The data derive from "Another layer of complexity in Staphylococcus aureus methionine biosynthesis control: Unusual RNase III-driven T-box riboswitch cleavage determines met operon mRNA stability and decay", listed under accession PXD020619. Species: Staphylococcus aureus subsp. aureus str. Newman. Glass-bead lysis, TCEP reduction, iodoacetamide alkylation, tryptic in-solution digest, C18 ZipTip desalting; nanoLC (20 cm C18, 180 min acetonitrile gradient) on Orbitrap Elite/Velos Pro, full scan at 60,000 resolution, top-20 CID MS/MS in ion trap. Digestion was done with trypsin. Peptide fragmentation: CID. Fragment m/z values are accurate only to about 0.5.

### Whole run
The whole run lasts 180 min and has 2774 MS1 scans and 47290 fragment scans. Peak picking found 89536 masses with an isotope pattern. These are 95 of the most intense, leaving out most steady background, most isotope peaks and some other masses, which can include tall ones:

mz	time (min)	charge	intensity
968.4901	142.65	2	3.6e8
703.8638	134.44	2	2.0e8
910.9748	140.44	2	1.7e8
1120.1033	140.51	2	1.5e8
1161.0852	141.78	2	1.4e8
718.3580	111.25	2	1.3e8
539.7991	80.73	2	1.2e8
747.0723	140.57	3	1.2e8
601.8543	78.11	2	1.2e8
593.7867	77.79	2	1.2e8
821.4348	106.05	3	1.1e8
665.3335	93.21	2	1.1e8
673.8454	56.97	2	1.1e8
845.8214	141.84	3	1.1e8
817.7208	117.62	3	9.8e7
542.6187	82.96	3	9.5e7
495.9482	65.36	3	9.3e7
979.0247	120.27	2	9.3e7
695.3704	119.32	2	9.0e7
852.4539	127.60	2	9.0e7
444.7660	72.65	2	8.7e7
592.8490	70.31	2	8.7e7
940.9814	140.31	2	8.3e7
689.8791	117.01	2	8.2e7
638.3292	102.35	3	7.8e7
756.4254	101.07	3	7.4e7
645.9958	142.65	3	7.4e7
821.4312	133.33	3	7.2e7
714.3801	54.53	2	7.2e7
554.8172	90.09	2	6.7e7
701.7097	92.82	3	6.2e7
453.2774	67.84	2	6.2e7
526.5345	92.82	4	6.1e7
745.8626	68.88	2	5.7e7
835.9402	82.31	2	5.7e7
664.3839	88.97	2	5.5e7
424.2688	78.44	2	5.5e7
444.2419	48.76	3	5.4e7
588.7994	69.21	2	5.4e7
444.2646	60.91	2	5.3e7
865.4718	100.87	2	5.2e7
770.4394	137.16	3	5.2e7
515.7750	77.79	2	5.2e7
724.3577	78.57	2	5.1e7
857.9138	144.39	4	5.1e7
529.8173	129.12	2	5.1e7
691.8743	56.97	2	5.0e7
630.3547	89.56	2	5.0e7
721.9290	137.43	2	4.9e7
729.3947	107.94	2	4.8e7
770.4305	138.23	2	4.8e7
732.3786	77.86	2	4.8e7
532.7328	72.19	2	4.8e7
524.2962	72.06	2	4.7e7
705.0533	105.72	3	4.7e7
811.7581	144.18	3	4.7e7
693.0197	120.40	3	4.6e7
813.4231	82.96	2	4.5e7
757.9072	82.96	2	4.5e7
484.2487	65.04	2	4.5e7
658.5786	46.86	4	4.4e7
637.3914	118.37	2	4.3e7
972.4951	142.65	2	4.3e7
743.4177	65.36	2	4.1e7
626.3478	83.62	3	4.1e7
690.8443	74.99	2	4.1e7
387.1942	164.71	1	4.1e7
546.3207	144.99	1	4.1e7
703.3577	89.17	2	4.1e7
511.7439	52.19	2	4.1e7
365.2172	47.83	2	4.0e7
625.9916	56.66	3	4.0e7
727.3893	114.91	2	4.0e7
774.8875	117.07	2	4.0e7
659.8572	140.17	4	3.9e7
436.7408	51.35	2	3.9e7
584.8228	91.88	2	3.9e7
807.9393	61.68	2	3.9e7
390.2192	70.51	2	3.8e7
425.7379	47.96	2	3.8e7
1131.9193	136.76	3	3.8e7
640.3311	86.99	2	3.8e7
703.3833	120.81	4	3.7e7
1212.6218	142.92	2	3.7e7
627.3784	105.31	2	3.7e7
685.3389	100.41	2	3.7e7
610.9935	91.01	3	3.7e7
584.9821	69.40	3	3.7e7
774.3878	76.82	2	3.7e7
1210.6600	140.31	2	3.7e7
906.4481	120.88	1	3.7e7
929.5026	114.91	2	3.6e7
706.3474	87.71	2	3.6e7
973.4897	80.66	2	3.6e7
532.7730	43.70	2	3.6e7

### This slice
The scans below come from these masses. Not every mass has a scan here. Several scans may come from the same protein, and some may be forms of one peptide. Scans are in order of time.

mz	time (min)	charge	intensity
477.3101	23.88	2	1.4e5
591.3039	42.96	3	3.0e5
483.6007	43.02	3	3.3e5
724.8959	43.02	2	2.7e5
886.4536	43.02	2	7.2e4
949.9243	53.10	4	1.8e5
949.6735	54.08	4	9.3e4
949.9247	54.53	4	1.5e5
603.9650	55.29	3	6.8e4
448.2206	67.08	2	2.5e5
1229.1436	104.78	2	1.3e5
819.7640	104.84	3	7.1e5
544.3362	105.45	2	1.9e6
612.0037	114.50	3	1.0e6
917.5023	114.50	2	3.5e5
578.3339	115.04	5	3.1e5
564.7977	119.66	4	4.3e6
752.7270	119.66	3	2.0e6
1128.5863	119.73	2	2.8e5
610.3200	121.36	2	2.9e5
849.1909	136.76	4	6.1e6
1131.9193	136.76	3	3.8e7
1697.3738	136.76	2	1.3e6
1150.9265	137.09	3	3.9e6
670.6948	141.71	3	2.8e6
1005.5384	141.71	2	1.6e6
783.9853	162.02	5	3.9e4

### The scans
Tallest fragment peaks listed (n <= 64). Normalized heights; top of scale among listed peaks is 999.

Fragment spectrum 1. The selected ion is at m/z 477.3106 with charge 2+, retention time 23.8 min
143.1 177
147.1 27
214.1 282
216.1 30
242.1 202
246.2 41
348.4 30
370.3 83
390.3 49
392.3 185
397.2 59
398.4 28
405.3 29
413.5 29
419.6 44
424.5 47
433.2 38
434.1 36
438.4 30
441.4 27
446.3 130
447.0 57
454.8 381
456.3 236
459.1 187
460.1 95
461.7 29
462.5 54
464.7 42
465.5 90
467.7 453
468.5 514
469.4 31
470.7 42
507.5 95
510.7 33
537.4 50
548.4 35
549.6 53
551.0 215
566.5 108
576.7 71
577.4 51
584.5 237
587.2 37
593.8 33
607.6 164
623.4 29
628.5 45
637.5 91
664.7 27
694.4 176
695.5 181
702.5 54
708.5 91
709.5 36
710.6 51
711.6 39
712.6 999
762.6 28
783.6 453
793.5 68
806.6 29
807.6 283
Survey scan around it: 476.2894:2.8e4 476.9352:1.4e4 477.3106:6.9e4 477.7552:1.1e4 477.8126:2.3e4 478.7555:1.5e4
ID: (+57.02)-IAQKPIVK
Confidence: medium, 80%
Next best: something else [very low, 20%]
From: Dihydrolipoyllysine-residue acetyltransferase component of pyruvate dehydrogenase complex (pdhC, Q59821), if the peptide is right
Peak annotations:
a1: 143.1
y1: 147.1
a2: 214.1
b2: 242.1
y2: 246.2
b3: 370.3
y7^2: 392.3
y4-H2O: 438.4
y4: 456.3
prec-H2O^2: 468.5
y5-H2O: 566.5
b5-H2O: 577.4
y5: 584.5
y6-NH3: 695.5
b6: 708.5
b6 iso1: 709.5
y6: 712.6
y7: 783.6
b7: 807.6

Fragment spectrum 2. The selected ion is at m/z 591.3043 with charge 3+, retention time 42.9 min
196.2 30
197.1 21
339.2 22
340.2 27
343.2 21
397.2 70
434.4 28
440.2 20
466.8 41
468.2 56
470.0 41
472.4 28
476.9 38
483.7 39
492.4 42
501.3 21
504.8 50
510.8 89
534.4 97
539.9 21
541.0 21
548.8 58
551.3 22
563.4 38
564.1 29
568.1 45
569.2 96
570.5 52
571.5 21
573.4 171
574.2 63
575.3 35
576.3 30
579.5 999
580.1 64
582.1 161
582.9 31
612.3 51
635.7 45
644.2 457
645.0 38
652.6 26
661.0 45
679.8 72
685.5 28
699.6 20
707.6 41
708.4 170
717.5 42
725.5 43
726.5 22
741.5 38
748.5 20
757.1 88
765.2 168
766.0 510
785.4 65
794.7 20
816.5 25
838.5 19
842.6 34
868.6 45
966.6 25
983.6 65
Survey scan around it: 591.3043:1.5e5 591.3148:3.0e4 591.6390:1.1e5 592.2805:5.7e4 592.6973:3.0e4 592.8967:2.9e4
ID: QIDGATGQNAMNHIK(+8.01)R(+10.01)
Confidence: high, 99%
From: Dihydrolipoyllysine-residue acetyltransferase component of pyruvate dehydrogenase complex (pdhC, Q59821)
Peak annotations:
b5-NH3: 468.2
y8^2: 501.3
b6-NH3: 569.2
y11^2: 644.2
y5: 685.5
y13^2: 708.4
y14-H2O^2: 757.1
y14^2: 766.0
y6: 816.5

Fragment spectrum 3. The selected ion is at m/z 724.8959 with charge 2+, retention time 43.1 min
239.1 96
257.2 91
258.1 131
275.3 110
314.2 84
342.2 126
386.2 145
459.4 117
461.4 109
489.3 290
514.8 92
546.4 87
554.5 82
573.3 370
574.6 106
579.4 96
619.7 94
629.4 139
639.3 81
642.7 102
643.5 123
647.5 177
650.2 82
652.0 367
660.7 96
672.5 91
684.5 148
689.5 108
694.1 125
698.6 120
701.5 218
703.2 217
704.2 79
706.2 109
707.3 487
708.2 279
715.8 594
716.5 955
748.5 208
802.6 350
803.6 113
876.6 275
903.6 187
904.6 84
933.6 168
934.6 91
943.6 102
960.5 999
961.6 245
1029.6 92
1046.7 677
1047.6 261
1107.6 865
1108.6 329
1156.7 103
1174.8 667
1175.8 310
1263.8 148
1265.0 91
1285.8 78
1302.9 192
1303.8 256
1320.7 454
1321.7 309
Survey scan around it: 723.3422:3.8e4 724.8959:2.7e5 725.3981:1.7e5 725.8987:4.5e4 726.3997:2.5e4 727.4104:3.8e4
ID: KGGVFGTTQGLQQK
Confidence: high, 99%
From: Pyruvate dehydrogenase E1 component subunit beta (NWMN_1422, A0A0H3KGN6)
Peak annotations:
y2-H2O: 257.2
y2: 275.3
a4: 314.2
b4: 342.2
y3-NH3: 386.2
a5: 461.4
b5: 489.3
b6: 546.4
y10^2: 554.5
y5: 573.3
b7-H2O: 629.4
b7: 647.5
b13^2 or y13-H2O^2: 652.0
y6-NH3: 684.5
y6: 701.5
prec-H2O^2: 715.8
b8: 748.5
y7: 802.6
y7 iso1: 803.6
b9: 876.6
y8: 903.6
y8 iso1: 904.6
b10: 933.6
b10 iso1: 934.6
y9-NH3: 943.6
y9: 960.5
y9 iso1: 961.6
b11-NH3: 1029.6
b11: 1046.7
b11 iso1: 1047.6
y10: 1107.6
y10 iso1: 1108.6
b12-H2O: 1156.7
b12: 1174.8
b12 iso1: 1175.8
y12: 1263.8
b13-NH3: 1285.8
b13: 1302.9
y13-NH3: 1303.8
y13: 1320.7
y13 iso1: 1321.7

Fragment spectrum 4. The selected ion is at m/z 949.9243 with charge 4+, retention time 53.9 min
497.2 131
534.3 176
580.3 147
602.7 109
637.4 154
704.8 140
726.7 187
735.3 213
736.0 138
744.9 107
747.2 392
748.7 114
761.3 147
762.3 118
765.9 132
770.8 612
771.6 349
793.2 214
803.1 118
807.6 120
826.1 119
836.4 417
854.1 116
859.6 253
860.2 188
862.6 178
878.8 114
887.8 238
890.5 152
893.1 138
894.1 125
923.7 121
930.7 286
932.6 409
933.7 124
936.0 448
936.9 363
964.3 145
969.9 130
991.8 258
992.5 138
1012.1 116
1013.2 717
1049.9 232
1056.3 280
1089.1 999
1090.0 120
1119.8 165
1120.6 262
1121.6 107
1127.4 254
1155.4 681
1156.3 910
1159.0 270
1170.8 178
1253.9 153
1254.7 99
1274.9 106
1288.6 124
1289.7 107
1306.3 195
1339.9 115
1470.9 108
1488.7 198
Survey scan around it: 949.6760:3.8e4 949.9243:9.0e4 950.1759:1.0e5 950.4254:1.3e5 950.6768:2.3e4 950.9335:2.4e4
ID: GHDDDSSSKEEPAKEEAPAEQAPVATQTEEVDENR with an M+1 precursor
Confidence: medium, 75%
Next best: something else [very low, 25%]
From: Dihydrolipoyllysine-residue acetyltransferase component of pyruvate dehydrogenase complex (pdhC, Q59821), if the peptide is right
Peak annotations:
y6: 761.3
b22^3: 770.8
y7: 890.5
b27^3: 936.0
y18^2: 992.5
b21^2: 1119.8
b22^2: 1155.4
b25^2: 1288.6

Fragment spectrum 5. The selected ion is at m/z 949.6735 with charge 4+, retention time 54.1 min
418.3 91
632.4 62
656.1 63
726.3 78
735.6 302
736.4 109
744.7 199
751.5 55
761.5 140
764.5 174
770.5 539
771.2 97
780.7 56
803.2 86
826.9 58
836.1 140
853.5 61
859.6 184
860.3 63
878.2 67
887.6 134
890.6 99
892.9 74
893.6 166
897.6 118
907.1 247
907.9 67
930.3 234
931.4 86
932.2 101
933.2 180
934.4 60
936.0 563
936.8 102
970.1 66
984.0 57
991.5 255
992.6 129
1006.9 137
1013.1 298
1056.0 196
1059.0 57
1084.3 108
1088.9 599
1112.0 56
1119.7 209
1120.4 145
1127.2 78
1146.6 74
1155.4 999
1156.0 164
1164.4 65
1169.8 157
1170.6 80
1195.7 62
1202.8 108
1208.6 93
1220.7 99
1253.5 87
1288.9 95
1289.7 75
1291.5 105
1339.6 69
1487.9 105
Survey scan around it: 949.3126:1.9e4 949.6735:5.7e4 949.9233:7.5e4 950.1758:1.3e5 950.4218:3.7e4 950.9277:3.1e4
ID: GHDDDSSSKEEPAKEEAPAEQAPVATQTEEVDENR
Confidence: fairly high, 90%
From: Dihydrolipoyllysine-residue acetyltransferase component of pyruvate dehydrogenase complex (pdhC, Q59821)
Peak annotations:
y3: 418.3
y5: 632.4
y13^2: 744.7
y6: 761.5
b22^3: 770.5
b24^3: 836.1
b25^3: 859.6
y7: 890.6
b17^2: 907.1
b27^3: 936.0
y8: 991.5
b31^3: 1088.9
b21^2 or y9: 1119.7
b22^2: 1155.4
y10: 1220.7
b24^2: 1253.5
b25^2: 1288.9
y11: 1291.5
y13: 1487.9

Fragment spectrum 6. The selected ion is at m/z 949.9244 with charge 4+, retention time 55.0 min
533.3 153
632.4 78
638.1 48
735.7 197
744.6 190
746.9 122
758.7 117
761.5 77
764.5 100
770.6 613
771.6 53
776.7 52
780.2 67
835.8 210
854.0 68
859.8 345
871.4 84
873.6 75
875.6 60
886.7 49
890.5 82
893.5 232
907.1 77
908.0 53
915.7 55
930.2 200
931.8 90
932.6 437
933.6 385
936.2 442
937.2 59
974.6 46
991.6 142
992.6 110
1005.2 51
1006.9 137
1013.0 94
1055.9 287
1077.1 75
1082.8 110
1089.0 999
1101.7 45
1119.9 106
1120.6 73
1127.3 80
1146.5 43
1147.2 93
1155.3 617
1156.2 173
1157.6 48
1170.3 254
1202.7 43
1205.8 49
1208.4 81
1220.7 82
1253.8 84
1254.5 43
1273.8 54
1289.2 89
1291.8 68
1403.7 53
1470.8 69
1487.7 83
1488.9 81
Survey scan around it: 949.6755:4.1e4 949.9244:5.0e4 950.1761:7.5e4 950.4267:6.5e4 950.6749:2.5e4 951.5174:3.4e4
ID: GHDDDSSSKEEPAKEEAPAEQAPVATQTEEVDENR with an M+1 precursor
Confidence: fairly high, 85%
Next best: something else [very low, 15%]
From: Dihydrolipoyllysine-residue acetyltransferase component of pyruvate dehydrogenase complex (pdhC, Q59821)
Peak annotations:
y4: 533.3
y5: 632.4
y13^2 or y6-NH3: 744.6
b21^3: 746.9
y6: 761.5
b22^3: 770.6
y14^2: 780.2
b25^3: 859.8
b16^2: 871.4
y7: 890.5
b26^3: 893.5
b17^2: 907.1
b27^3: 936.2
y8-NH3: 974.6
y8: 991.6
b20^2 or b30^3: 1055.9
b31^3: 1089.0
y9-H2O: 1101.7
b21^2 or y9: 1119.9
b32^3: 1127.3
b22^2: 1155.3
y10-H2O: 1202.7
y10: 1220.7
y11-H2O: 1273.8
y11: 1291.8
y13-NH3: 1470.8
y13: 1487.7
y13 iso1: 1488.9

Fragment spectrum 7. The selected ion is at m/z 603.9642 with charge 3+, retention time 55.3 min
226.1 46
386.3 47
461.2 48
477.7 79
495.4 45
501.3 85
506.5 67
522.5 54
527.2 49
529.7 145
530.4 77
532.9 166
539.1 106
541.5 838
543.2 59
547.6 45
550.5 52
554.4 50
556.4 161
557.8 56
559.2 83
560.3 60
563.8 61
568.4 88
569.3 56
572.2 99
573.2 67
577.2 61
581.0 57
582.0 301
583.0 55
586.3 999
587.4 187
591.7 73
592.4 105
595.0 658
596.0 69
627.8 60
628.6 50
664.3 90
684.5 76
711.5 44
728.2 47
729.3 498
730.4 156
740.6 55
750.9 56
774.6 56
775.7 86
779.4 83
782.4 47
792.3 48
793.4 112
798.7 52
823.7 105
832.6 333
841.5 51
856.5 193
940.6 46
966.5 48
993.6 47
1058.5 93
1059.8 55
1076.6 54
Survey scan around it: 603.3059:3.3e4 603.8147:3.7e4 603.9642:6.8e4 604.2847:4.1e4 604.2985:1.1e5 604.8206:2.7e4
ID: IHSDFEPQGDQPQAIK
Confidence: high, 99%
From: UvrABC system protein B (uvrB, P67424)
Peak annotations:
b8^2: 477.7
b9^2: 506.5
y10^2: 541.5
y5: 556.4
b10^2: 563.8
b11^2: 627.8
y6: 684.5
b6: 729.3
b6 iso1: 730.4
b14^2: 775.7
y7-NH3: 782.4
b15^2: 832.6
y8: 856.5

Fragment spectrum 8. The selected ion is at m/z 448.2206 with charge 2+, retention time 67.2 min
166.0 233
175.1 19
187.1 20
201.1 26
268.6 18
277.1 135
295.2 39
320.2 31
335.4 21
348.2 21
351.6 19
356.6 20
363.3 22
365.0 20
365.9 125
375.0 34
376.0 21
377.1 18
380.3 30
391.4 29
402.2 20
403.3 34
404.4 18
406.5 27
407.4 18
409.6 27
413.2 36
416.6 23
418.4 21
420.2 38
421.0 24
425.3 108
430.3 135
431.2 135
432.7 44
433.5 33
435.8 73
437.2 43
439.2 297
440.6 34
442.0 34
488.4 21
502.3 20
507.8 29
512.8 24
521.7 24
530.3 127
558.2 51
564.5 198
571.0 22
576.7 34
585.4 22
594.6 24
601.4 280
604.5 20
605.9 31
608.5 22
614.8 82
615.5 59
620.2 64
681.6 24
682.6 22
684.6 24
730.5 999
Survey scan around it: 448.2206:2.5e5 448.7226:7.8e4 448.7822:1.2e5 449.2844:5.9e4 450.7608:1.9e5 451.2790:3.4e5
ID: MRELAEF
Confidence: fairly high, 95%
From: Pyruvate dehydrogenase E1 component subunit beta (NWMN_1422, A0A0H3KGN6)
Peak annotations:
y1: 166.0
y2-H2O: 277.1
y2: 295.2
y3-H2O: 348.2
b6^2 or y3: 365.9
prec-H2O^2: 439.2
b4: 530.3
b5: 601.4
y5: 608.5
b6: 730.5

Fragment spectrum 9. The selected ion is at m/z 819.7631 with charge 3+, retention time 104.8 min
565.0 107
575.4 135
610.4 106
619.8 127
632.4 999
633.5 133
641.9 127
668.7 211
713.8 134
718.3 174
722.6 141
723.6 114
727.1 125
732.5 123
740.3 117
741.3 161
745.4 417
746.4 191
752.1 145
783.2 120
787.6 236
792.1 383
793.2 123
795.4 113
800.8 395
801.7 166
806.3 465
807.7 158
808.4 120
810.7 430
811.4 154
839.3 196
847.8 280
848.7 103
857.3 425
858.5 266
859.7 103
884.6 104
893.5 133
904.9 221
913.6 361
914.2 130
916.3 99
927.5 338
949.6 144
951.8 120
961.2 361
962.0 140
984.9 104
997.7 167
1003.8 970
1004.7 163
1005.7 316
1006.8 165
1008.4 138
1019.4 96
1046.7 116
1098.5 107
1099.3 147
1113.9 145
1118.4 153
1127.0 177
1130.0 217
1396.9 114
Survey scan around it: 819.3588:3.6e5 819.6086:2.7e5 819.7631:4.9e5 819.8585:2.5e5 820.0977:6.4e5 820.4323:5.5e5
ID: QAQDLALQQNKDVFILGEDVGR
Confidence: high, 99%
From: Pyruvate dehydrogenase E1 component subunit beta (NWMN_1422, A0A0H3KGN6)
Peak annotations:
y5: 575.4
y11^2 or b6-NH3: 610.4
b11^2: 619.8
y6: 632.4
y6 iso1: 633.5
b13^2: 727.1
b7: 740.3
y7: 745.4
y7 iso1: 746.4
y14^2: 795.4
b14^2: 800.8
b15^2: 857.3
y8: 858.5
b16^2: 913.6
y16^2: 916.3
y17^2: 951.8
y9: 1005.7
y18^2: 1008.4
b20^2: 1113.9
y20^2: 1130.0

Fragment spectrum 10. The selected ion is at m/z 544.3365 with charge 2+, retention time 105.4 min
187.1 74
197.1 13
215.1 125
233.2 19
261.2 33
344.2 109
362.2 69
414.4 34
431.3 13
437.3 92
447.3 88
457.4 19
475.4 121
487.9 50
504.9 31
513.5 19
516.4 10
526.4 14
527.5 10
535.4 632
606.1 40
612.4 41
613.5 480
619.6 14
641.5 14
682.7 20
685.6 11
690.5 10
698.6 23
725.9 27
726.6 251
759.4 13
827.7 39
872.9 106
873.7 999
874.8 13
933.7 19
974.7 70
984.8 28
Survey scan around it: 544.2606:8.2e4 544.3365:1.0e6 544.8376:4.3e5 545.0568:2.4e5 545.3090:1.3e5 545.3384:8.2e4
ID: LTFLPYVVK(+8.01)
Confidence: high, 99%
From: Dihydrolipoyllysine-residue acetyltransferase component of pyruvate dehydrogenase complex (pdhC, Q59821)
Peak annotations:
a2: 187.1
b2: 215.1
b3-H2O: 344.2
b3: 362.2
y7^2: 437.3
a4: 447.3
b4: 475.4
y8^2: 487.9
prec-H2O^2: 535.4
y5: 613.5
y6: 726.6
y7: 873.7
y7 iso1: 874.8
y8: 974.7

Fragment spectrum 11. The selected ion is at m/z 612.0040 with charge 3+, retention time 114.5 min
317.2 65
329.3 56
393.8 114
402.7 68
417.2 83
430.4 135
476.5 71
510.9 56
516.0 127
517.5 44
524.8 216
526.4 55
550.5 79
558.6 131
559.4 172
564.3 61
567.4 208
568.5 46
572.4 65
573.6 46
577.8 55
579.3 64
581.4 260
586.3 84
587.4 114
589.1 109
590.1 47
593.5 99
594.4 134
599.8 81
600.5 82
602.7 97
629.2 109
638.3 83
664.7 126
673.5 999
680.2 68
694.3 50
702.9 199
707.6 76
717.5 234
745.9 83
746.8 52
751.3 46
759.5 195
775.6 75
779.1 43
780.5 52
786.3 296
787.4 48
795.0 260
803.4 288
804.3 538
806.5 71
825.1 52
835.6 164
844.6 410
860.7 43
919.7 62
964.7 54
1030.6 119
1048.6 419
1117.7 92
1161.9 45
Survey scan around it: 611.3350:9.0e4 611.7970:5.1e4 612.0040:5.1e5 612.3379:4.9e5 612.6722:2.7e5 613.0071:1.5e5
ID: KSIFQISDEINELAVK
Confidence: high, 99%
From: Dihydrolipoyllysine-residue acetyltransferase component of pyruvate dehydrogenase complex (pdhC, Q59821)
Peak annotations:
y3: 317.2
b3: 329.3
y7^2 or b7-H2O^2: 393.8
y4: 430.4
b4: 476.5
y9^2 or b9-H2O^2: 516.0
b9^2: 524.8
y10-H2O^2: 550.5
y5: 559.4
b10-H2O^2: 572.4
b10^2: 581.4
b5-H2O: 586.3
b5-NH3: 587.4
b11^2: 638.3
y6: 673.5
b12^2: 702.9
b6: 717.5
b13^2: 759.5
b14^2: 795.0
b15-H2O^2: 835.6
b15^2: 844.6
y9: 1030.6
b9: 1048.6
y10: 1117.7

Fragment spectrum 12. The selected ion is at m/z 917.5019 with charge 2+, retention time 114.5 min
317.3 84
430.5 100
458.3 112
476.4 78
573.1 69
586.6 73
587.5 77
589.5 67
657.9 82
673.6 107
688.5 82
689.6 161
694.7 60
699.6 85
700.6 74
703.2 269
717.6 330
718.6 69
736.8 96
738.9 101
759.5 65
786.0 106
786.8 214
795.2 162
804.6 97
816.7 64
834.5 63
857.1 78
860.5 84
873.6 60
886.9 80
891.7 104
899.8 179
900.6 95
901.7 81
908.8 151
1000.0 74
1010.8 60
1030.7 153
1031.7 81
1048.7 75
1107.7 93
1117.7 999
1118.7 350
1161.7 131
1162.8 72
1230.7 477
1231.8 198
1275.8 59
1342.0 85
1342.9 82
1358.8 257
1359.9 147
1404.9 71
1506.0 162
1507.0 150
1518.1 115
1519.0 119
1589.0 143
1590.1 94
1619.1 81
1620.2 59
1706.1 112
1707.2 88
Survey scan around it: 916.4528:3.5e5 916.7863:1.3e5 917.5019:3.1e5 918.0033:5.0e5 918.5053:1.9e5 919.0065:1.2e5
Same neutral mass as scan 11, at another charge and at about the same time. The peaks in common include scan 11's b12^2, b13^2, b14^2, y3, y4, y6, y9 and y10.
ID: KSIFQISDEINELAVK
Confidence: high, 99%
From: Dihydrolipoyllysine-residue acetyltransferase component of pyruvate dehydrogenase complex (pdhC, Q59821)
Peak annotations:
y3: 317.3
y4: 430.5
b4: 476.4
b5-H2O: 586.6
b5-NH3: 587.5
y6: 673.6
a6: 689.6
b6-H2O: 699.6
b12^2: 703.2
b6: 717.6
b6 iso1: 718.6
b13^2: 759.5
b14^2: 795.2
b7: 804.6
prec-H2O^2: 908.8
y9: 1030.7
y9 iso1: 1031.7
b9: 1048.7
y10: 1117.7
y10 iso1: 1118.7
b10: 1161.7
b10 iso1: 1162.8
y11: 1230.7
y11 iso1: 1231.8
b11: 1275.8
y12: 1358.8
y12 iso1: 1359.9
b12: 1404.9
y13: 1506.0
y13 iso1: 1507.0
b14: 1589.0
b14 iso1: 1590.1
y14: 1619.1
y14 iso1: 1620.2
y15: 1706.1
y15 iso1: 1707.2

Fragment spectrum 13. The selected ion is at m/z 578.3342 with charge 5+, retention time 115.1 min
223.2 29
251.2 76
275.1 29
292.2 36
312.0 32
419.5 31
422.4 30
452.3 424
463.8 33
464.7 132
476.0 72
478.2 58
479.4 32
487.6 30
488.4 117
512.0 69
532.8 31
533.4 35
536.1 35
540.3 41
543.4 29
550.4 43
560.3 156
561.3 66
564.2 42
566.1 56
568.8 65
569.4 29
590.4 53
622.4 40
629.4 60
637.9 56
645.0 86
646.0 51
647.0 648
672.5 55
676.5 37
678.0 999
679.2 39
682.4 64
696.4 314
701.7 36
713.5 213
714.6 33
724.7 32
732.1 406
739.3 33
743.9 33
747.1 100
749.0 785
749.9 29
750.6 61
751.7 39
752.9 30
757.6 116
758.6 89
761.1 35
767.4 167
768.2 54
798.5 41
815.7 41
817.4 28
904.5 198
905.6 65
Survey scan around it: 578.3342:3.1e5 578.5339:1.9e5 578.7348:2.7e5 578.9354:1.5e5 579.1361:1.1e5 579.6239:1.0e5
ID: IAQKPIVKDGEIVAAPVLALSLSFDHR
Confidence: fairly high, 90%
From: Dihydrolipoyllysine-residue acetyltransferase component of pyruvate dehydrogenase complex (pdhC, Q59821)
Peak annotations:
b13^3: 464.7
b12^2: 647.0
y12^2: 678.0
b13^2: 696.4
y13^2 or y20^3: 713.5
b14^2: 732.1
y14^2: 749.0
b7: 750.6
b15^2: 767.4
y15^2: 798.5

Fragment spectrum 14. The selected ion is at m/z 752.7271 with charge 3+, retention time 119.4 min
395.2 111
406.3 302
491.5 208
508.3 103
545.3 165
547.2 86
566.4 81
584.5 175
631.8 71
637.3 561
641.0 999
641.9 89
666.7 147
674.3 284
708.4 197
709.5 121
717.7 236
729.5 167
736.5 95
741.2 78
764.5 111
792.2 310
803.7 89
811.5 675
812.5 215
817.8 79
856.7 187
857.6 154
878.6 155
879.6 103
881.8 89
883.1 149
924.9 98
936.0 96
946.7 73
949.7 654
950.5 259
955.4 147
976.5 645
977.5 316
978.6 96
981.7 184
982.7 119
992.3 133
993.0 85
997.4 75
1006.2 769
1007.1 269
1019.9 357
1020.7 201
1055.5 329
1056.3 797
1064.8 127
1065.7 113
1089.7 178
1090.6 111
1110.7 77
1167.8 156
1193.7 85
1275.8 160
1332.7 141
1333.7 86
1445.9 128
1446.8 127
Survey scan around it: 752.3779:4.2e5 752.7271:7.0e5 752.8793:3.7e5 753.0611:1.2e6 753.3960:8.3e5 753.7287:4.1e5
ID: AFEFRLPDIGEGIHEGEIVK
Confidence: high, 99%
From: Dihydrolipoyllysine-residue acetyltransferase component of pyruvate dehydrogenase complex (pdhC, Q59821)
Peak annotations:
y7^2: 406.3
y9^2: 491.5
y5 or b9^2: 545.3
y11^2: 584.5
y17^3: 637.3
y12^2: 641.0
y6 or y18-H2O^3: 674.3
a6: 736.5
b6: 764.5
b14^2: 792.2
y15^2: 803.7
y7: 811.5
y7 iso1: 812.5
b15^2: 856.7
y16^2: 881.8
b17^2: 949.7
y17^2: 955.4
b8: 976.5
b8 iso1: 977.5
y9: 981.7
y9 iso1: 982.7
b18^2: 1006.2
y18^2: 1019.9
b19^2: 1055.5
b9: 1089.7
b9 iso1: 1090.6
y10: 1110.7
y11: 1167.8
b11: 1275.8
b12: 1332.7
b12 iso1: 1333.7
b13: 1445.9
b13 iso1: 1446.8

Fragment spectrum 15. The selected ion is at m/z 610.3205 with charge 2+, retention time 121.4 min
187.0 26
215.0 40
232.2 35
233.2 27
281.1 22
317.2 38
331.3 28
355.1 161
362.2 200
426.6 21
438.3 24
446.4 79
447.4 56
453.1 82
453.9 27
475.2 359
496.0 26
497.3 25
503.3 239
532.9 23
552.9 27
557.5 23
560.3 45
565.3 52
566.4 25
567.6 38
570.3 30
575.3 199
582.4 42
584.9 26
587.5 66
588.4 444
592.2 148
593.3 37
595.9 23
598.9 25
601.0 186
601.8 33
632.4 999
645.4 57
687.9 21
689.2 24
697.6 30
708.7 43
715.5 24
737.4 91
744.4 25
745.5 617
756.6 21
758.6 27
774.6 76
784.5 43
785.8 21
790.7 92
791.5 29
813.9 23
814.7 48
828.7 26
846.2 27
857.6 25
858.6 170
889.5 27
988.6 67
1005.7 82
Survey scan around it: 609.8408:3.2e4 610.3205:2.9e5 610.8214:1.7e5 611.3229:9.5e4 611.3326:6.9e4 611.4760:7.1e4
Relative to scan 9, the neutral mass is about 1237.64 Da lighter. Shared peaks include that scan's y5, y6, y7, y8 and y9.
ID: DVFILGEDVGR
Confidence: high, 99%
From: Pyruvate dehydrogenase E1 component subunit beta (NWMN_1422, A0A0H3KGN6)
Peak annotations:
y2: 232.2
y3: 331.3
b3: 362.2
y4: 446.4
b4: 475.2
y9^2: 503.3
y5: 575.3
b5: 588.4
prec-H2O^2: 601.0
y6: 632.4
b6: 645.4
y7: 745.5
b7: 774.6
y8: 858.6
b8: 889.5
y9: 1005.7

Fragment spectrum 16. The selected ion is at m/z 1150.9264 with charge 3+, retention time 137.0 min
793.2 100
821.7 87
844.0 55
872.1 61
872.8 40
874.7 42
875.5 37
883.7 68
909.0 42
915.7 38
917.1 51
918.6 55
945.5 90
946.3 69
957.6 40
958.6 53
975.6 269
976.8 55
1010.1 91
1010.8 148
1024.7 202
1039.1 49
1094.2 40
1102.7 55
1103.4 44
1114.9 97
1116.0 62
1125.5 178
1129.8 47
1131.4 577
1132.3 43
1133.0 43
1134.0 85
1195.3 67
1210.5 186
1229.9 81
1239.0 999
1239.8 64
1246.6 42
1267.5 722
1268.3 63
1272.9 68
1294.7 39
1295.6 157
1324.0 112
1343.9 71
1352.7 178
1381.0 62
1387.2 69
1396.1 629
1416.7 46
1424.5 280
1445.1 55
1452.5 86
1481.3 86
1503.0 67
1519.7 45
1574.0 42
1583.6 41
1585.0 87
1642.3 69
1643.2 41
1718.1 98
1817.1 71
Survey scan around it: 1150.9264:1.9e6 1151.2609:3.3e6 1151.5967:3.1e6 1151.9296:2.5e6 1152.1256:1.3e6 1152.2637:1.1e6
ID: (+57.02)-GATC(+57.02)TISNIGSAGGQWFTPVINHPEVAILGIGR
Confidence: low, 40%
Next best: something else [low, 60%]
From: Dihydrolipoyllysine-residue acetyltransferase component of pyruvate dehydrogenase complex (pdhC, Q59821), if the peptide is right
Peak annotations:
y15^2: 793.2
b17^2: 883.7
y17^2: 917.1
b9-NH3: 958.6
b9: 975.6
y18^2: 1010.1
y10: 1024.7
y21^2: 1131.4
y23^2: 1210.5
y24-H2O^2: 1229.9
y24^2: 1239.0
y25^2: 1295.6
y27^2: 1396.1
y28^2: 1452.5
y29^2: 1503.0
y15: 1585.0

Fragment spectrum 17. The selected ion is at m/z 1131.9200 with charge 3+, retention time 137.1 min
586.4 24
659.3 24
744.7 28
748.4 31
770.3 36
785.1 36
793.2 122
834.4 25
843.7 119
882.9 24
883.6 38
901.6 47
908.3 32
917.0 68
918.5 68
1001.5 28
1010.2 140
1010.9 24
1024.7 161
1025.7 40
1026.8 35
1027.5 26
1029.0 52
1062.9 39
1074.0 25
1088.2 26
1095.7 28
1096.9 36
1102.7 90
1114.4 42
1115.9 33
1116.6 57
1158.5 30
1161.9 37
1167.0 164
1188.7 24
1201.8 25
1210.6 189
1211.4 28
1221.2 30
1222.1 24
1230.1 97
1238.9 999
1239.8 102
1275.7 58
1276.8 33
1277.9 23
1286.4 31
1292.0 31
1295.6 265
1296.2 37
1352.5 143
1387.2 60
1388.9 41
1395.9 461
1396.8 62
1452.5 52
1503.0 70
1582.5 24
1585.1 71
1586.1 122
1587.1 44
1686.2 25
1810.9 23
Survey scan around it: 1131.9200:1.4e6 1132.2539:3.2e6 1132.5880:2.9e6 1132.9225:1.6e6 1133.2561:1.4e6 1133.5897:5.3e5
ID: GATC(+57.02)TISNIGSAGGQWFTPVINHPEVAILGIGR
Confidence: high, 99%
From: Dihydrolipoyllysine-residue acetyltransferase component of pyruvate dehydrogenase complex (pdhC, Q59821)
Peak annotations:
y15^2: 793.2
y16^2: 843.7
y17^2: 917.0
b9: 918.5
y18^2: 1010.2
y10: 1024.7
y10 iso1: 1025.7
y20^2: 1102.7
b12-NH3: 1116.6
y22^2: 1167.0
y23^2: 1210.6
y24-H2O^2 or y24-NH3^2: 1230.1
y24^2: 1238.9
y12: 1275.7
y12 iso1: 1276.8
y25^2: 1295.6
y26^2: 1352.5
y13: 1388.9
y27^2: 1395.9
y28^2: 1452.5
y29^2: 1503.0
y15: 1585.1

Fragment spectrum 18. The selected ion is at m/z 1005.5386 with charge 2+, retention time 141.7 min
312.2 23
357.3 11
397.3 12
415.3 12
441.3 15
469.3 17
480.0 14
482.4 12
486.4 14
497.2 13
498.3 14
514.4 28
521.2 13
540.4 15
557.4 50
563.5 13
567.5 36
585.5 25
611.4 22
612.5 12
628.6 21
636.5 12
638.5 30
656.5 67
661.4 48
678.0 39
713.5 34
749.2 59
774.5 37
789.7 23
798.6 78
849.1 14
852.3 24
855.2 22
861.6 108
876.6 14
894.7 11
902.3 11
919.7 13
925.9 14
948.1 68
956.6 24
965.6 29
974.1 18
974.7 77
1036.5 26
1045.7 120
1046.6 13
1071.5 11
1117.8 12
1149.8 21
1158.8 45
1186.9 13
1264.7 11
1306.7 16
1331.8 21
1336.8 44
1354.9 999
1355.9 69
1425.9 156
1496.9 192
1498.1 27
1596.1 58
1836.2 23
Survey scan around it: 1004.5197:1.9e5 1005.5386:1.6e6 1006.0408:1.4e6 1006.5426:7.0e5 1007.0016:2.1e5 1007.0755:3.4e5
Compared with scan 13, the neutral mass is about 877.57 Da lighter. Shared peaks include that scan's y12^2, y14^2 and y15^2.
ID: DGEIVAAPVLALSLSFDHR
Confidence: high, 99%
From: Dihydrolipoyllysine-residue acetyltransferase component of pyruvate dehydrogenase complex (pdhC, Q59821)
Peak annotations:
y2: 312.2
b4-H2O: 397.3
b4: 415.3
b5: 514.4
b6-H2O: 567.5
b6: 585.5
a7: 628.6
b7-H2O: 638.5
b7: 656.5
y5: 661.4
y12^2: 678.0
y13^2: 713.5
y14^2: 749.2
y6: 774.5
y15-H2O^2: 789.7
y15^2: 798.6
y16^2: 855.2
y7: 861.6
y8-H2O: 956.6
b10: 965.6
y8: 974.7
y9: 1045.7
y9 iso1: 1046.6
b12: 1149.8
y10: 1158.8
b14-H2O: 1331.8
y12-H2O: 1336.8
y12: 1354.9
y12 iso1: 1355.9
y13: 1425.9
y14: 1496.9
y14 iso1: 1498.1
y15: 1596.1
b18: 1836.2

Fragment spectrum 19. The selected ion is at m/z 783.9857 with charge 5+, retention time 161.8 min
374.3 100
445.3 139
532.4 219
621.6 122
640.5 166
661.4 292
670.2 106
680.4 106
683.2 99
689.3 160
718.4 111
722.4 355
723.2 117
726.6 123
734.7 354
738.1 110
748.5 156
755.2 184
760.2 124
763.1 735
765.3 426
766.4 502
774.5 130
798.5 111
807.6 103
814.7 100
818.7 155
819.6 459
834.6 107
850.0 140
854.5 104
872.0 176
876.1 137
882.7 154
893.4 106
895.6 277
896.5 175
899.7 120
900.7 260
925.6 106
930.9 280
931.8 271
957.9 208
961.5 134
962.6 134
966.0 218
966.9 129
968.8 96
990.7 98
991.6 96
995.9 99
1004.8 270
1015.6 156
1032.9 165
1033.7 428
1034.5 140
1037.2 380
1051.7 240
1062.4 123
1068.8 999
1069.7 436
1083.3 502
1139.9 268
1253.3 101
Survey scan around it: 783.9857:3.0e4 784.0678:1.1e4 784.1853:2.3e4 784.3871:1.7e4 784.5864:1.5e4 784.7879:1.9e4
ID: unidentified

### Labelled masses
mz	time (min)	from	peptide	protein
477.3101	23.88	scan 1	(+57.02)-IAQKPIVK (uncertain)	pdhC, if the peptide is right
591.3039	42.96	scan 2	QIDGATGQNAMNHIK(+8.01)R(+10.01)	pdhC
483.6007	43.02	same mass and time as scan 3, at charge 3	KGGVFGTTQGLQQK	Pyruvate dehydrogenase E1 component subunit beta (A0A0H3KGN6)
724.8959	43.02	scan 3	KGGVFGTTQGLQQK	Pyruvate dehydrogenase E1 component subunit beta (A0A0H3KGN6)
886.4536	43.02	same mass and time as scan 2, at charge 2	QIDGATGQNAMNHIK(+8.01)R(+10.01)	pdhC
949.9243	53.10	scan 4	GHDDDSSSKEEPAKEEAPAEQAPVATQTEEVDENR with an M+1 precursor (uncertain)	pdhC, if the peptide is right
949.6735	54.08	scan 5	GHDDDSSSKEEPAKEEAPAEQAPVATQTEEVDENR	pdhC
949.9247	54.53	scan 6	GHDDDSSSKEEPAKEEAPAEQAPVATQTEEVDENR with an M+1 precursor	pdhC
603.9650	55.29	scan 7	IHSDFEPQGDQPQAIK	uvrB
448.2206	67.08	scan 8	MRELAEF	Pyruvate dehydrogenase E1 component subunit beta (A0A0H3KGN6)
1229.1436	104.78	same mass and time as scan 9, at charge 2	QAQDLALQQNKDVFILGEDVGR	Pyruvate dehydrogenase E1 component subunit beta (A0A0H3KGN6)
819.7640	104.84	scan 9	QAQDLALQQNKDVFILGEDVGR	Pyruvate dehydrogenase E1 component subunit beta (A0A0H3KGN6)
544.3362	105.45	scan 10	LTFLPYVVK(+8.01)	pdhC
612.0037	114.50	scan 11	KSIFQISDEINELAVK	pdhC
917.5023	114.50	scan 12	KSIFQISDEINELAVK	pdhC
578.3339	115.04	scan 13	IAQKPIVKDGEIVAAPVLALSLSFDHR	pdhC
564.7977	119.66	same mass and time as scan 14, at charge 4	AFEFRLPDIGEGIHEGEIVK	pdhC
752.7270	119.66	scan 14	AFEFRLPDIGEGIHEGEIVK	pdhC
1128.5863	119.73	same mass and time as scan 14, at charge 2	AFEFRLPDIGEGIHEGEIVK	pdhC
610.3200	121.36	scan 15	DVFILGEDVGR	Pyruvate dehydrogenase E1 component subunit beta (A0A0H3KGN6)
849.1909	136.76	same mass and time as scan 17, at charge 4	GATC(+57.02)TISNIGSAGGQWFTPVINHPEVAILGIGR	pdhC
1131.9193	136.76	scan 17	GATC(+57.02)TISNIGSAGGQWFTPVINHPEVAILGIGR	pdhC
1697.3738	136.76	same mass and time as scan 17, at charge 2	GATC(+57.02)TISNIGSAGGQWFTPVINHPEVAILGIGR	pdhC
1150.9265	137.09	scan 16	(+57.02)-GATC(+57.02)TISNIGSAGGQWFTPVINHPEVAILGIGR (only a guess)	pdhC, if the peptide is right
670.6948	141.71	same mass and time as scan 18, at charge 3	DGEIVAAPVLALSLSFDHR	pdhC
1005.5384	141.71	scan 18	DGEIVAAPVLALSLSFDHR	pdhC
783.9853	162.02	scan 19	unknown	-

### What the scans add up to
- Scans 2, 5, 6, 10, 11, 12, 13, 14, 17 and 18: 8 peptides of Dihydrolipoyllysine-residue acetyltransferase component of pyruvate dehydrogenase complex (pdhC, Q59821). These scans cover residues 2-21, 88-122, 255-263, 315-330 and 343-418 of its 430 residues. Scans 1, 4 and 16 may belong here too.
- Scans 3, 8, 9 and 15: 4 peptides of Pyruvate dehydrogenase E1 component subunit beta (NWMN_1422, A0A0H3KGN6). These scans cover residues 12-47 and 321-327 of its 327 residues.